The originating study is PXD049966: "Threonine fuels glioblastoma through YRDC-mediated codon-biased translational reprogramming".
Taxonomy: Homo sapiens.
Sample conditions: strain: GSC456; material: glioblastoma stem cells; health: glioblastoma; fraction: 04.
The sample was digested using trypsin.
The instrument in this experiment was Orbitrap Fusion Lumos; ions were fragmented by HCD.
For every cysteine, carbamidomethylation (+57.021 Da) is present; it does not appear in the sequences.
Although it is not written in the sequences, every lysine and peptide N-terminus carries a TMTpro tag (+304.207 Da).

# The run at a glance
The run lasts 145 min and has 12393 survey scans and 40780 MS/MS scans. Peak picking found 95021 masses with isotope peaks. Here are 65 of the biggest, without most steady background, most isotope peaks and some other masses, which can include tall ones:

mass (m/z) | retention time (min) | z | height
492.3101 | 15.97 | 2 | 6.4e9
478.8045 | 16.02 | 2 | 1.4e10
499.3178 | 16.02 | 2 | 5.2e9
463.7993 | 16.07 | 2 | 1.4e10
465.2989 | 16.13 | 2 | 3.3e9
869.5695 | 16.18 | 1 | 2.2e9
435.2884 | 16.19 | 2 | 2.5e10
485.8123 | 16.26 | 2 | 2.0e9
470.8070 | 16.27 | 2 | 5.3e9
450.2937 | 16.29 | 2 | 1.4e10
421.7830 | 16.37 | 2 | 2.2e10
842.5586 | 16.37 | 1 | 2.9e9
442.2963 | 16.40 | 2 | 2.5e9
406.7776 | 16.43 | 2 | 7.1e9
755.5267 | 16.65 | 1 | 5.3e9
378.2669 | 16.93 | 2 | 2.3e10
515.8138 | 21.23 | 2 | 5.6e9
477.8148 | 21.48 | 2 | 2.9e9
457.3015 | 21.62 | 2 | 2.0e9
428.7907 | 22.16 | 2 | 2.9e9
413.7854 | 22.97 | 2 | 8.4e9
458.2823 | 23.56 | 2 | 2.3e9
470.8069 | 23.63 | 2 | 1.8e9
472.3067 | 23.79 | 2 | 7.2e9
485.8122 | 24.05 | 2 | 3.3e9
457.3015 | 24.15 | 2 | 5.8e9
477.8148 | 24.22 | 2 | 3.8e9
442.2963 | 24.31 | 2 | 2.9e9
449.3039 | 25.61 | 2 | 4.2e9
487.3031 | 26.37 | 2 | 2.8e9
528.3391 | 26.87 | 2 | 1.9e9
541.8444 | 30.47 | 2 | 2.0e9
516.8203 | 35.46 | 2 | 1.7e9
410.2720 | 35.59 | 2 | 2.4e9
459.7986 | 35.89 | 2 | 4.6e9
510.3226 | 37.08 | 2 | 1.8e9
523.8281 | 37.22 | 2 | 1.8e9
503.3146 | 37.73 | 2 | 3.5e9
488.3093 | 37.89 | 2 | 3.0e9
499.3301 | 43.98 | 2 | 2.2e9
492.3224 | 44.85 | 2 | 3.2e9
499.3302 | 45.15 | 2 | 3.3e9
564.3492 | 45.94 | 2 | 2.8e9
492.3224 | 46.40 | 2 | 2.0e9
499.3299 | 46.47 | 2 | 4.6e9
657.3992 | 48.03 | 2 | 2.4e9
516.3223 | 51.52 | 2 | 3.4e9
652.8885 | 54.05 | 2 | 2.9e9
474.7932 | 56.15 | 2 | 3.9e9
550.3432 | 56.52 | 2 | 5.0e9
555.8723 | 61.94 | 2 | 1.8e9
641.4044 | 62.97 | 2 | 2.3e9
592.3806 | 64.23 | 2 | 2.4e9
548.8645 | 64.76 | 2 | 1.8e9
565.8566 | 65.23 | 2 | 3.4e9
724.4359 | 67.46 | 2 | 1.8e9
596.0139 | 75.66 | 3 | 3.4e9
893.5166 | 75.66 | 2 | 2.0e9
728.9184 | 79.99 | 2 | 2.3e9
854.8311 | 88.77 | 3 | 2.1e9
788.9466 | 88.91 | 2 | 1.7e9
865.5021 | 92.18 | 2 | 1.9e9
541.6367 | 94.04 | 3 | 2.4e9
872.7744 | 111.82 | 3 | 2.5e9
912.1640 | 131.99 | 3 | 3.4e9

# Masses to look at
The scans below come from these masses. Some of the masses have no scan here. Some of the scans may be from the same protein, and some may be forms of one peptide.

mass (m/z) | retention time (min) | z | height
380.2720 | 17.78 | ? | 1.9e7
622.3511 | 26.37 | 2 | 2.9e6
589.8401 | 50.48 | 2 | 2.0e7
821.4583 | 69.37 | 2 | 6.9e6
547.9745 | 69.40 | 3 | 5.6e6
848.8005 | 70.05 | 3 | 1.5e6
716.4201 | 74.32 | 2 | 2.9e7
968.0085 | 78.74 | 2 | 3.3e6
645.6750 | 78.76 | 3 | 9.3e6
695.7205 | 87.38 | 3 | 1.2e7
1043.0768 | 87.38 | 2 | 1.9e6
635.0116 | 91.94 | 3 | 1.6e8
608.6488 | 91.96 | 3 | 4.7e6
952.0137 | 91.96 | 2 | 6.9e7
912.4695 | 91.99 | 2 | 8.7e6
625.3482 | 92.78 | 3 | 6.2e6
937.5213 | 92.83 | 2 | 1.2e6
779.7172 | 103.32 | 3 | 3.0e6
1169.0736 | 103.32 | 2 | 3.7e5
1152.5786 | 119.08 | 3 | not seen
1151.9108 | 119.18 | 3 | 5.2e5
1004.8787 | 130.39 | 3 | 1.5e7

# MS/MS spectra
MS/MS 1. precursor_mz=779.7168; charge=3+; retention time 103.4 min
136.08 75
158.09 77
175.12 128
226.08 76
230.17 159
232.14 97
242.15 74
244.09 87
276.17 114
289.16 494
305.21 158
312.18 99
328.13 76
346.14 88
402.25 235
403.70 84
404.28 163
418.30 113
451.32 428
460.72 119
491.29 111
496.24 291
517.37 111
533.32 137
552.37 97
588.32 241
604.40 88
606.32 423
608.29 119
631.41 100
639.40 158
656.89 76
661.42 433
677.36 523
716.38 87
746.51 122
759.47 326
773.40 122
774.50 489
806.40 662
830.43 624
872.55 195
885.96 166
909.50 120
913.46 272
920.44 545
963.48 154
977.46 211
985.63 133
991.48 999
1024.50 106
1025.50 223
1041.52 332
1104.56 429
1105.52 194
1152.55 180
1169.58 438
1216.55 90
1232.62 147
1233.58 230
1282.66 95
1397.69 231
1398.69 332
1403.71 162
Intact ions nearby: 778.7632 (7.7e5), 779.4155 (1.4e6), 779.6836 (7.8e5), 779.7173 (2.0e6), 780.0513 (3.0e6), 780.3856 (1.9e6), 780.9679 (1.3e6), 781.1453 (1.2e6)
Annotated peaks: 175.12 [y1 +R] | 232.14 [y2 +G] | 289.16 [y3 +G] | 402.25 [y4 +L] | 588.32 [y5 +W] | 716.38 [y6 +Q] | 773.40 [y7 +G] | 830.43 [y8 +G] | 977.46 [y9 +M[Oxidation]] | 1105.52 [y10 +Q] | 1233.58 [y11 +Q] | 491.29 [b1 +W] | 606.32 [b2 +D] | 677.36 [b3 +A] | 806.40 [b4 +E] | 920.44 [b5 +N] | 991.48 [b6 +A] | 1104.56 [b7 +I] | 1232.62 [b8 +Q] | 158.09 [y1-NH3] | 913.46 [y9-CH4SO] | 1041.52 [y10-CH4SO] | 1169.58 [y11-CH4SO] | 1216.55 [y11-NH3] | 1282.66 [y12-CH4SO] | 963.48 [a6] | 226.08 [int(EN-H2O)] | 242.15 [int(IQ)] | 244.09 [int(EN)] | 305.21 [cleaved tag]
Interpretation: WDAENAIQQM[Oxidation]GGQWLGGR
Estimated probability: 99%
Runners-up: n/a
From: Cytotoxic granule associated RNA binding protein TIA1 (TIA1, P31483)

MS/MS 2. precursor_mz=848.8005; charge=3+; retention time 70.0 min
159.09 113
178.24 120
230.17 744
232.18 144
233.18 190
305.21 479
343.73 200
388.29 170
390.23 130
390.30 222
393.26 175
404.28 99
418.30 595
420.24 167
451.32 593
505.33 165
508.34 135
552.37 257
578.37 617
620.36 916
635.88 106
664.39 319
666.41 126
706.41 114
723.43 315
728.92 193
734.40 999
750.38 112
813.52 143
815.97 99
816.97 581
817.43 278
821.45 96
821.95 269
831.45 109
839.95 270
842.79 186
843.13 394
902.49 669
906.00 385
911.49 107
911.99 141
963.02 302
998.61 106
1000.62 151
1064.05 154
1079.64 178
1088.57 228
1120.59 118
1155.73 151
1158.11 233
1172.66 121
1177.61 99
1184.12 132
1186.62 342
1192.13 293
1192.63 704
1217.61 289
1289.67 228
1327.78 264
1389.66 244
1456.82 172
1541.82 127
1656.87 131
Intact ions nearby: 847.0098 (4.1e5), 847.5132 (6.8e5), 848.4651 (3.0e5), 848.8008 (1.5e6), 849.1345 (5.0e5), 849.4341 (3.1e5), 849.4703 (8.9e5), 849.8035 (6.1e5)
Annotated peaks: 451.32 [y1 +K] | 552.37 [y2 +T] | 666.41 [y3 +N] | 723.43 [y4 +G] | 1155.73 [y5 +K] | 578.37 [y5^2+] | 635.88 [y6^2+ +D] | 1327.78 [y7 +G] | 664.39 [y7^2+] | 1456.82 [y8 +E] | 728.92 [y8^2+] | 821.95 [y9^2+ +W] | 906.00 [y11^2+ +PA] | 963.02 [y12^2+ +N] | 1064.05 [y14^2+ +SD] | 418.30 [b1 +L] | 505.33 [b2 +S] | 620.36 [b3 +D] | 734.40 [b4 +N] | 831.45 [b5 +P] | 902.49 [b6 +A] | 1088.57 [b7 +W] | 1217.61 [b8 +E] | 1389.66 [b10 +GD] | 911.49 [b11^2+ +K] | 706.41 [y4-NH3] | 390.30 [a1] | 842.79 [precursor-H2O^3+] | 843.13 [precursor-NH3^3+] | 159.09 [imm W] | 305.21 [cleaved tag] | 911.99 [b11^2+ M+1]
Interpretation: LSDNPAWEGDKGNTK
Estimated probability: 99%
Runners-up: n/a
From: Replication termination factor 2 (RTF2, Q9BY42)

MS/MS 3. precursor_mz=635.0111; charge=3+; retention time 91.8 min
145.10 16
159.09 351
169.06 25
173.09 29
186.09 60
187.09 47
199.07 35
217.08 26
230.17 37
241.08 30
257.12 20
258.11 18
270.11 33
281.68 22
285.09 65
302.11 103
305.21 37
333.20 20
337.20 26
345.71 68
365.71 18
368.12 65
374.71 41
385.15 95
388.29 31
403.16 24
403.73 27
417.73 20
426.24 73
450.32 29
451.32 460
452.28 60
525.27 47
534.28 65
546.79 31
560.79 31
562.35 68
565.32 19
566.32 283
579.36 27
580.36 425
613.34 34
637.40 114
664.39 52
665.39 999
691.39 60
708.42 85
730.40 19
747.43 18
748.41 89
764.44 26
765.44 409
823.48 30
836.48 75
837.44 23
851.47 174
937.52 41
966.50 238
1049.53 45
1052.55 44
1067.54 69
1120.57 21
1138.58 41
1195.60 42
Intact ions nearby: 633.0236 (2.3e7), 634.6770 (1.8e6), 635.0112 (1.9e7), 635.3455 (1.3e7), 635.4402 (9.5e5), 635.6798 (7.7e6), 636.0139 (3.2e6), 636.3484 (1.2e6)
Annotated peaks: 451.32 [y1 +K] | 580.36 [y2 +E] | 708.42 [y3 +Q] | 765.44 [y4 +G] | 836.48 [y5 +A] | 937.52 [y6 +T] | 1052.55 [y7 +D] | 452.28 [b1 +F] | 566.32 [b2 +N] | 665.39 [b3 +V] | 851.47 [b4 +W] | 966.50 [b5 +D] | 1067.54 [b6 +T] | 1138.58 [b7 +A] | 1195.60 [b8 +G] | 562.35 [y2-H2O] | 281.68 [y2-H2O^2+] | 691.39 [y3-NH3] | 345.71 [y3-H2O^2+] | 747.43 [y4-H2O] | 748.41 [y4-NH3] | 374.71 [y4-NH3^2+] | 1049.53 [b6-H2O] | 1120.57 [b7-H2O] | 637.40 [a3] | 823.48 [a4] | 145.10 [int(TA-CO)] | 173.09 [int(TA)] | 186.09 [int(GQ)] | 199.07 [int(DT-H2O)] | 217.08 [int(DT)] | 257.12 [int(AGQ)] | 258.11 [int(QE)] | 302.11 [int(WD)] | 385.15 [int(WDT-H2O)] | 403.16 [int(WDT)] | 159.09 [imm W] | 305.21 [cleaved tag]
Interpretation: FNVWDTAGQEK
Estimated probability: 99%
Runners-up: n/a
From: GTP-binding nuclear protein Ran (RAN, P62826)

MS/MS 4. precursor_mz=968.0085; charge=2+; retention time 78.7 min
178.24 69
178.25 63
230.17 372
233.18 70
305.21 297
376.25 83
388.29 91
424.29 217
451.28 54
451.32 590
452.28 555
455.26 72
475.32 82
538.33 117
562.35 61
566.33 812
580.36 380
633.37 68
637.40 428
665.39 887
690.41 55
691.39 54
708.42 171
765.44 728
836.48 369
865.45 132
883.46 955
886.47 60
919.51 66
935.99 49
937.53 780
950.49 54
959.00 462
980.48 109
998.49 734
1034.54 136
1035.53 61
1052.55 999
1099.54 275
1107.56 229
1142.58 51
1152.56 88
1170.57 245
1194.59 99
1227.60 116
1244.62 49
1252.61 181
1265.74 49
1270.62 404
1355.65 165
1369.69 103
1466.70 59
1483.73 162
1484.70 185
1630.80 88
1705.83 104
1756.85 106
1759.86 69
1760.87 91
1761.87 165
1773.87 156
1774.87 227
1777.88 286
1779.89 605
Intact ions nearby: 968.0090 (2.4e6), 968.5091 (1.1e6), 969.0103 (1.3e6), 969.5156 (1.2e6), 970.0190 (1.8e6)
Against scan 3, this peptide measures about 31.99 Da heavier. The peaks in common include that scan's b3, y1, y2, y3, y4, y5, y6 and y7. Shifted by that mass: that scan's b4 to 883.46, b5 to 998.49, b6 to 1099.54, b7 to 1170.57, b8 to 1227.60.
Annotated peaks: 451.32 [y1 +K] | 580.36 [y2 +E] | 708.42 [y3 +Q] | 765.44 [y4 +G] | 836.48 [y5 +A] | 937.53 [y6 +T] | 1052.55 [y7 +D] | 1270.62 [y8 +W[Dioxidation]] | 1369.69 [y9 +V] | 1483.73 [y10 +N] | 452.28 [b1 +F] | 566.33 [b2 +N] | 665.39 [b3 +V] | 883.46 [b4 +W[Dioxidation]] | 998.49 [b5 +D] | 1099.54 [b6 +T] | 1170.57 [b7 +A] | 1227.60 [b8 +G] | 1355.65 [b9 +Q] | 1484.70 [b10 +E] | 562.35 [y2-H2O] | 690.41 [y3-H2O] | 691.39 [y3-NH3] | 919.51 [y6-H2O] | 1034.54 [y7-H2O] | 1035.53 [y7-NH3] | 1252.61 [y8-H2O] | 865.45 [b4-H2O] | 980.48 [b5-H2O] | 1152.56 [b7-H2O] | 1466.70 [b10-H2O] | 424.29 [a1] | 538.33 [a2] | 637.40 [a3] | 1142.58 [a7] | 959.00 [precursor-H2O^2+] | 305.21 [cleaved tag]
Interpretation: FNVW[Dioxidation]DTAGQEK
Estimated probability: 90%
Runners-up: n/a
From: GTP-binding nuclear protein Ran (RAN, P62826)

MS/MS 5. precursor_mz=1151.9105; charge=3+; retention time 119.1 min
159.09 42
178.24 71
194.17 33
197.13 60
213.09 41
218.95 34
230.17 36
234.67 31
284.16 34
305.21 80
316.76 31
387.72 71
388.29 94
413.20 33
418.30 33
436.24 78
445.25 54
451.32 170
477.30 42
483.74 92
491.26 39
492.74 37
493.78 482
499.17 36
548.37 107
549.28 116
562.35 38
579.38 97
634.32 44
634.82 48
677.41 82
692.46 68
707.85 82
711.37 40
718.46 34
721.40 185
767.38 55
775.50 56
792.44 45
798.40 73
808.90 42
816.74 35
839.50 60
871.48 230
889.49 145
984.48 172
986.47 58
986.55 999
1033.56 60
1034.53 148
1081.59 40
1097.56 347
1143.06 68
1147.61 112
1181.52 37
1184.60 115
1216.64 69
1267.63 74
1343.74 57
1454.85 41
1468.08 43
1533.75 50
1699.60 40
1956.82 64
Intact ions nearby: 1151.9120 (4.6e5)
Annotated peaks: 548.37 [y2 +KP] | 677.41 [y3 +E] | 792.44 [y4 +D] | 889.49 [y5 +P] | 445.25 [y5^2+] | 986.55 [y6 +P] | 493.78 [y6^2+] | 1216.64 [y8 +TE] | 477.30 [b2 +TA] | 711.37 [b4 +M[Oxidation]S] | 798.40 [b5 +S] | 984.48 [b6 +W] | 1097.56 [b7 +L] | 1184.60 [b8 +S] | 1533.75 [b11 +TFT] | 387.72 [y4-H2O^2+] | 871.48 [y5-H2O] | 436.24 [y5-H2O^2+] | 1033.56 [b7-CH4SO] | 1267.63 [b9-H2O] | 213.09 [int(PD)] | 562.35 [int(EK)] | 159.09 [imm W] | 305.21 [cleaved tag]
Interpretation: TAM[Oxidation]SSWLSTFTTSTSQSLTEPPDEKP
Estimated probability: 99%
Runners-up: n/a
From: Late secretory pathway protein AVL9 homolog (AVL9, Q8NBF6)

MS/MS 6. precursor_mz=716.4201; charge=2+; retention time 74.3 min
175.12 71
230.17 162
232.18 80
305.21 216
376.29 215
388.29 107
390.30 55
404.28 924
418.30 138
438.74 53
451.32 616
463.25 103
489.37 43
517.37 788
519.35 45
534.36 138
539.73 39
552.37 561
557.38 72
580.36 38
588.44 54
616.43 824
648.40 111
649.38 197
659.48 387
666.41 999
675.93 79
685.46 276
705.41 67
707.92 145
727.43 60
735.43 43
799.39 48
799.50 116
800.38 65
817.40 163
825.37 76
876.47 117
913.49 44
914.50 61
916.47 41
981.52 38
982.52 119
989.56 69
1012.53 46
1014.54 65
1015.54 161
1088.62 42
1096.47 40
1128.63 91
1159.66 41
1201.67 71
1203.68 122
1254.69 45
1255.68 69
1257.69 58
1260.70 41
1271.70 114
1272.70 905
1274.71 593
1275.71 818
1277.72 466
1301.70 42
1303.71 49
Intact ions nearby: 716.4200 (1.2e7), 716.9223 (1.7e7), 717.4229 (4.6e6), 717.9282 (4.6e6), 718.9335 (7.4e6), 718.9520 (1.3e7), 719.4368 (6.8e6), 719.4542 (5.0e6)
Annotated peaks: 451.32 [y1 +K] | 580.36 [y2 +E] | 727.43 [y3 +F] | 913.49 [y5 +GE] | 1014.54 [y6 +T] | 418.30 [b1 +L] | 519.35 [b2 +T] | 705.41 [b4 +GE] | 981.52 [b6 +FE] | 390.30 [a1] | 305.21 [cleaved tag]
Interpretation: LTGEFEK
Estimated probability: 50%
Runners-up: something unlisted (confidence 50%)
From: GTP-binding nuclear protein Ran (RAN, P62826), if the peptide is right

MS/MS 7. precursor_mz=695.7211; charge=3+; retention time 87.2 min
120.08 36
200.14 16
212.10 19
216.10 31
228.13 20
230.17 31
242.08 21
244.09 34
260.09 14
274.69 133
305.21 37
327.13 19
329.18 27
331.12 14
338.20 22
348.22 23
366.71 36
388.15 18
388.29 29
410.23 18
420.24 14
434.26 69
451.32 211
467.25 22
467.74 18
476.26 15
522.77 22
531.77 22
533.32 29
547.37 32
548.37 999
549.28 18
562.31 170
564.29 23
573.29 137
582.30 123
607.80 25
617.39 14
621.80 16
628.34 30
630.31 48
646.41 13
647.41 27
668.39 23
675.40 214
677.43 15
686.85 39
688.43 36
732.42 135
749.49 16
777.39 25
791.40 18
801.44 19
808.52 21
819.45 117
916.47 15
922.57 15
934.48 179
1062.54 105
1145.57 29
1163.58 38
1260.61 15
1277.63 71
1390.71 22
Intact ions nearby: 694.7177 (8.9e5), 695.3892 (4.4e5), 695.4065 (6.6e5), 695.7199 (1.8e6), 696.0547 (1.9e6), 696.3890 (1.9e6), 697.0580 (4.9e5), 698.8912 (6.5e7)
Annotated peaks: 451.32 [y1 +K] | 548.37 [y2 +P] | 274.69 [y2^2+] | 348.22 [y3^2+ +F] | 808.52 [y4 +L] | 922.57 [y5 +N] | 434.26 [b1 +E] | 562.31 [b2 +Q] | 675.40 [b3 +L] | 732.42 [b4 +G] | 819.45 [b5 +S] | 934.48 [b6 +D] | 1062.54 [b7 +Q] | 1163.58 [b8 +T] | 1277.63 [b9 +N] | 1390.71 [b10 +L] | 677.43 [y3-H2O] | 801.44 [b5-H2O] | 916.47 [b6-H2O] | 1145.57 [b8-H2O] | 1260.61 [b9-NH3] | 647.41 [a3] | 200.14 [int(NL-CO)] | 216.10 [int(TN)] | 228.13 [int(NL)] | 242.08 [int(GSD-H2O)] | 244.09 [int(DQ)] | 260.09 [int(GSD)] | 329.18 [int(TNL)] | 331.12 [int(SDQ)] | 388.15 [int(GSDQ)] | 120.08 [imm F] | 305.21 [cleaved tag]
Interpretation: EQLGSDQTNLFPK
Estimated probability: 99%
Runners-up: n/a
From: Late secretory pathway protein AVL9 homolog (AVL9, Q8NBF6)

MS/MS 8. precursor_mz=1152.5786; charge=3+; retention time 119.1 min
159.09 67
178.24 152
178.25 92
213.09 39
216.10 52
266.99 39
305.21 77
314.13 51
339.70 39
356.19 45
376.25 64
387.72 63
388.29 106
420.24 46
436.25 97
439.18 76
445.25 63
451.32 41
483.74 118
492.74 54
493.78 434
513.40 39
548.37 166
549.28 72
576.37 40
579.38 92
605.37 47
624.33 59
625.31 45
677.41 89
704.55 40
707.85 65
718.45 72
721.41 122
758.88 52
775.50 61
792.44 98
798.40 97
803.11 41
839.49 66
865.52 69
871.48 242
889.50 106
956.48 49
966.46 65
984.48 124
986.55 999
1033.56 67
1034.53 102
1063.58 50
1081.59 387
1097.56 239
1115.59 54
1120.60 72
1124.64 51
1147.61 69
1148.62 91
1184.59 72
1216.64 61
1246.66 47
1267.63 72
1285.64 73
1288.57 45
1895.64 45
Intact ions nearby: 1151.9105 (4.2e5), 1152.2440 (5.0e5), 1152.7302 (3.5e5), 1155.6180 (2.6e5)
Annotated peaks: 548.37 [y2 +KP] | 677.41 [y3 +E] | 792.44 [y4 +D] | 889.50 [y5 +P] | 445.25 [y5^2+] | 986.55 [y6 +P] | 493.78 [y6^2+] | 1115.59 [y7 +E] | 1216.64 [y8 +T] | 624.33 [b3 +TAM[Oxidation]] | 798.40 [b5 +SS] | 984.48 [b6 +W] | 1097.56 [b7 +L] | 1184.59 [b8 +S] | 1285.64 [b9 +T] | 387.72 [y4-H2O^2+] | 871.48 [y5-H2O] | 436.25 [y5-H2O^2+] | 966.46 [b6-H2O] | 1033.56 [b7-CH4SO] | 1120.60 [b8-CH4SO] | 1267.63 [b9-H2O] | 956.48 [a6] | 213.09 [int(PD)] | 216.10 [int(SQ)] | 439.18 [int(EPPD)] | 159.09 [imm W] | 305.21 [cleaved tag]
Interpretation: TAM[Oxidation]SSWLSTFTTSTSQSLTEPPDEKP picked at isotope +2
Estimated probability: 95%
Runners-up: n/a
From: Late secretory pathway protein AVL9 homolog (AVL9, Q8NBF6)

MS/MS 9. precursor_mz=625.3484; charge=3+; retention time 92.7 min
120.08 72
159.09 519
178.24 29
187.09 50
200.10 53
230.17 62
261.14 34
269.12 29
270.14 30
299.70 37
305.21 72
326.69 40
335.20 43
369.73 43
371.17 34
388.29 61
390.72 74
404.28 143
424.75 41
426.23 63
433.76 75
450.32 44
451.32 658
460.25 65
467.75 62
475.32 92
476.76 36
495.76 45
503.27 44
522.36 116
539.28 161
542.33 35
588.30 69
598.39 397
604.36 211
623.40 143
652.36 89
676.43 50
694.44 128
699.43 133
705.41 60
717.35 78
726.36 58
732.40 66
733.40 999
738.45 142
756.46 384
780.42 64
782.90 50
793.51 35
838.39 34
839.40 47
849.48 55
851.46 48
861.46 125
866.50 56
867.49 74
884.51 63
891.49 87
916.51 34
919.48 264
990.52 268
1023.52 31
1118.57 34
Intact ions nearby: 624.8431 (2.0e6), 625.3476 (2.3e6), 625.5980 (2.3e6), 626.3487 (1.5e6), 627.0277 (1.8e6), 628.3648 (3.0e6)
Annotated peaks: 451.32 [y1 +K] | 598.39 [y2 +F] | 299.70 [y2^2+] | 699.43 [y3 +T] | 756.46 [y4 +G] | 884.51 [y5 +Q] | 404.28 [b1 +V] | 475.32 [b2 +A] | 604.36 [b3 +E] | 733.40 [b4 +E] | 919.48 [b5 +W] | 990.52 [b6 +A] | 1118.57 [b7 +Q] | 738.45 [y4-H2O] | 369.73 [y4-H2O^2+] | 866.50 [y5-H2O] | 867.49 [y5-NH3] | 433.76 [y5-H2O^2+] | 705.41 [a4] | 891.49 [a5] | 200.10 [int(AQ)] | 120.08 [imm F] | 159.09 [imm W] | 305.21 [cleaved tag]
Interpretation: VAEEWAQGTFK
Estimated probability: 99%
Runners-up: n/a
From: Argininosuccinate lyase (ASL, P04424)

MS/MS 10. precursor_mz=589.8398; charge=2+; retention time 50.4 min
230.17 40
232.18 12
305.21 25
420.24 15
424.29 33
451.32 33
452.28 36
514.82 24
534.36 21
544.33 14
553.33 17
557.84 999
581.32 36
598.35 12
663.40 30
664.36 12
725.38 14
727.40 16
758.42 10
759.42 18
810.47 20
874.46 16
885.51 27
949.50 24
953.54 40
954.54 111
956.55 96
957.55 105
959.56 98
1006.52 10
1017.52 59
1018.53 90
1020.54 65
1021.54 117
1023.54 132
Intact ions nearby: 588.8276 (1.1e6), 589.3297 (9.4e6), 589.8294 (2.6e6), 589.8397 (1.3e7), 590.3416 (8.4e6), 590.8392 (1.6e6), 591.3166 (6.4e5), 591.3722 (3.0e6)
Annotated peaks: no ion series assigned
Interpretation: unknown

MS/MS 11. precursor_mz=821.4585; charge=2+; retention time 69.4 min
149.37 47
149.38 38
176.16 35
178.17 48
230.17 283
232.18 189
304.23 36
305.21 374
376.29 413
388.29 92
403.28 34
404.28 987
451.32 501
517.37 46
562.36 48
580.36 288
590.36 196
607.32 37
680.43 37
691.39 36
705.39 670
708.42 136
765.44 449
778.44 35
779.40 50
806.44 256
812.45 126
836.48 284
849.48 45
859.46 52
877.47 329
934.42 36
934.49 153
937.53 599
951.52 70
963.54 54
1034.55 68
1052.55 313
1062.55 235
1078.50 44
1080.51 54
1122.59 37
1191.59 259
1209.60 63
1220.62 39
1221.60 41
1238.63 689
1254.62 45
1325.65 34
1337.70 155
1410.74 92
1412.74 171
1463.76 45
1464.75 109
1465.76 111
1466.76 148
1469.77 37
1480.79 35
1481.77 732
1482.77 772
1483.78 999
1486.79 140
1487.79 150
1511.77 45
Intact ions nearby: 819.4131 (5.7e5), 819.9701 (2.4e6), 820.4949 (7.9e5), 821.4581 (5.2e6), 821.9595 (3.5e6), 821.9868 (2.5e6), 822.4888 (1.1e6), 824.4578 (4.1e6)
Against scan 3, the neutral mass is about 261.11 Da lighter. Shared peaks include that scan's y1, y2, y3, y4, y5, y6 and y7. Moved by the same mass: scan 3's b3 to 404.28 (b1 here), b4 to 590.36 (b2 here), b5 to 705.39 (b3 here), b6 to 806.44 (b4 here), b7 to 877.47 (b5 here).
Annotated peaks: 451.32 [y1 +K] | 580.36 [y2 +E] | 708.42 [y3 +Q] | 765.44 [y4 +G] | 836.48 [y5 +A] | 937.53 [y6 +T] | 1052.55 [y7 +D] | 1238.63 [y8 +W] | 404.28 [b1 +V] | 590.36 [b2 +W] | 705.39 [b3 +D] | 806.44 [b4 +T] | 877.47 [b5 +A] | 934.49 [b6 +G] | 1062.55 [b7 +Q] | 1191.59 [b8 +E] | 691.39 [y3-NH3] | 1220.62 [y8-H2O] | 1221.60 [y8-NH3] | 859.46 [b5-H2O] | 376.29 [a1] | 562.36 [a2] | 778.44 [a4] | 849.48 [a5] | 1034.55 [a7] | 812.45 [precursor-H2O^2+] | 305.21 [cleaved tag]
Interpretation: VWDTAGQEK
Estimated probability: 99%
Runners-up: n/a
From: GTP-binding nuclear protein Ran (RAN, P62826)

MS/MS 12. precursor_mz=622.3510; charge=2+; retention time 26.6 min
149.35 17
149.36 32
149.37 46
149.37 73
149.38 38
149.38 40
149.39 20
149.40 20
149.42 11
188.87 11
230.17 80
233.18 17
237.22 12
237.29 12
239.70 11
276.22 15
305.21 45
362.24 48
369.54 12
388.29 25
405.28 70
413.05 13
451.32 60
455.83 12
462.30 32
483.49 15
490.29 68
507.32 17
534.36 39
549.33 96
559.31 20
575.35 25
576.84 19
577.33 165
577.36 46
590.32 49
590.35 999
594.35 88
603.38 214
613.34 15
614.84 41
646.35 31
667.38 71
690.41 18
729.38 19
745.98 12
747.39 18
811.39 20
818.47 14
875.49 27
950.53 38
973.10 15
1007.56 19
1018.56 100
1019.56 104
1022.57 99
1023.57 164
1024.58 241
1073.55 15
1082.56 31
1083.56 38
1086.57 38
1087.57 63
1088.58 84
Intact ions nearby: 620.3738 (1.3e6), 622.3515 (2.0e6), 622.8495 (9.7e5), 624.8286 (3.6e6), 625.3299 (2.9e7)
Annotated peaks: no ion series assigned
Interpretation: no confident match

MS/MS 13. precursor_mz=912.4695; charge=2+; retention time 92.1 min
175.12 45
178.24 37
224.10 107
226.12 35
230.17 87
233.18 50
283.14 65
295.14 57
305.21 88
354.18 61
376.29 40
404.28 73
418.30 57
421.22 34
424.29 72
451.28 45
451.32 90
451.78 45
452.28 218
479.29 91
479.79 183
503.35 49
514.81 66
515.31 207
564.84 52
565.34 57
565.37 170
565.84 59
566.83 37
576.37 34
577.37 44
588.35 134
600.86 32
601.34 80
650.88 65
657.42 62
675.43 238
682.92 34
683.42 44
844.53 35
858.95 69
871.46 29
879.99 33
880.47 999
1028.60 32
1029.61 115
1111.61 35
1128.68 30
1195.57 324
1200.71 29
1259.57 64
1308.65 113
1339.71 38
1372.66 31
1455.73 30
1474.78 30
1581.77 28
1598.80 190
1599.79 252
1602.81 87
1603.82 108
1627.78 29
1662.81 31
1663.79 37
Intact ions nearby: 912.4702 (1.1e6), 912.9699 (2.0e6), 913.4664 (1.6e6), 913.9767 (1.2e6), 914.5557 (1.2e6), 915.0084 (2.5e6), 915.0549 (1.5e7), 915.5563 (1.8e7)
Annotated peaks: 175.12 [y1 +R] | 1259.57 [y10] | 1372.66 [y11 +L] | 452.28 [b1 +F] | 565.37 [b2 +L] | 1111.61 [b7] | 1339.71 [b9 +VE] | 421.22 [y3-CH4SO] | 1195.57 [y10-CH4SO] | 1308.65 [y11-CH4SO] | 424.29 [a1] | 880.47 [precursor-CH4SO^2+] | 305.21 [cleaved tag]
Interpretation: FLPSYQAVEYM[Oxidation]R
Estimated probability: 90%
Runners-up: n/a
From: N(4)-(beta-N-acetylglucosaminyl)-L-asparaginase (AGA, P20933)

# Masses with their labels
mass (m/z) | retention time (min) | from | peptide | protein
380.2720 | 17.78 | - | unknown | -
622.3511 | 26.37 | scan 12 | unknown | -
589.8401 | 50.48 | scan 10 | unknown | -
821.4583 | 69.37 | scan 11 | VWDTAGQEK | RAN
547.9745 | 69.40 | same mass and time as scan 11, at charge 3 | VWDTAGQEK | RAN
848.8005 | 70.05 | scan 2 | LSDNPAWEGDKGNTK | RTF2
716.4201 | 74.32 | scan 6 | LTGEFEK (only a guess) | RAN, if the peptide is right
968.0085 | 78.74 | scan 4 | FNVW[Dioxidation]DTAGQEK | RAN
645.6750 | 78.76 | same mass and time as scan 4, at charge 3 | FNVW[Dioxidation]DTAGQEK | RAN
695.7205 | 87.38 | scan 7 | EQLGSDQTNLFPK | AVL9
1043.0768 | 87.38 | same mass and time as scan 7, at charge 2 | EQLGSDQTNLFPK | AVL9
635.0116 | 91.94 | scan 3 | FNVWDTAGQEK | RAN
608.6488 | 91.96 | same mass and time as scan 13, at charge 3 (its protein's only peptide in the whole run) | FLPSYQAVEYM[Oxidation]R | AGA (rests on one peptide)
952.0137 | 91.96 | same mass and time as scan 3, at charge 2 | FNVWDTAGQEK | RAN
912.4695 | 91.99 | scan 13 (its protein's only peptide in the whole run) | FLPSYQAVEYM[Oxidation]R | AGA (rests on one peptide)
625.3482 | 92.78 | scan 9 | VAEEWAQGTFK | ASL
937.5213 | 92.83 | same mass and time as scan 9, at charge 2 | VAEEWAQGTFK | ASL
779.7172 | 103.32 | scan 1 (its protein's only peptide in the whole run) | WDAENAIQQM[Oxidation]GGQWLGGR | TIA1 (rests on one peptide)
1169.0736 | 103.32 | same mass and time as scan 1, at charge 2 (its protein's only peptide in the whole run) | WDAENAIQQM[Oxidation]GGQWLGGR | TIA1 (rests on one peptide)
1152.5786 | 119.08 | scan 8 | TAM[Oxidation]SSWLSTFTTSTSQSLTEPPDEKP picked at isotope +2 | AVL9
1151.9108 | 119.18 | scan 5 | TAM[Oxidation]SSWLSTFTTSTSQSLTEPPDEKP | AVL9
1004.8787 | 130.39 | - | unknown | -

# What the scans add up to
- Scans 3, 4 and 11: 2 peptides of GTP-binding nuclear protein Ran (RAN, P62826). These scans cover residues 61-71 of its 216 residues. Scan 6 may belong here too.
- Scans 5, 7 and 8: 2 peptides of Late secretory pathway protein AVL9 homolog (AVL9, Q8NBF6). These scans cover residues 348-360 and 623-648 of its 648 residues.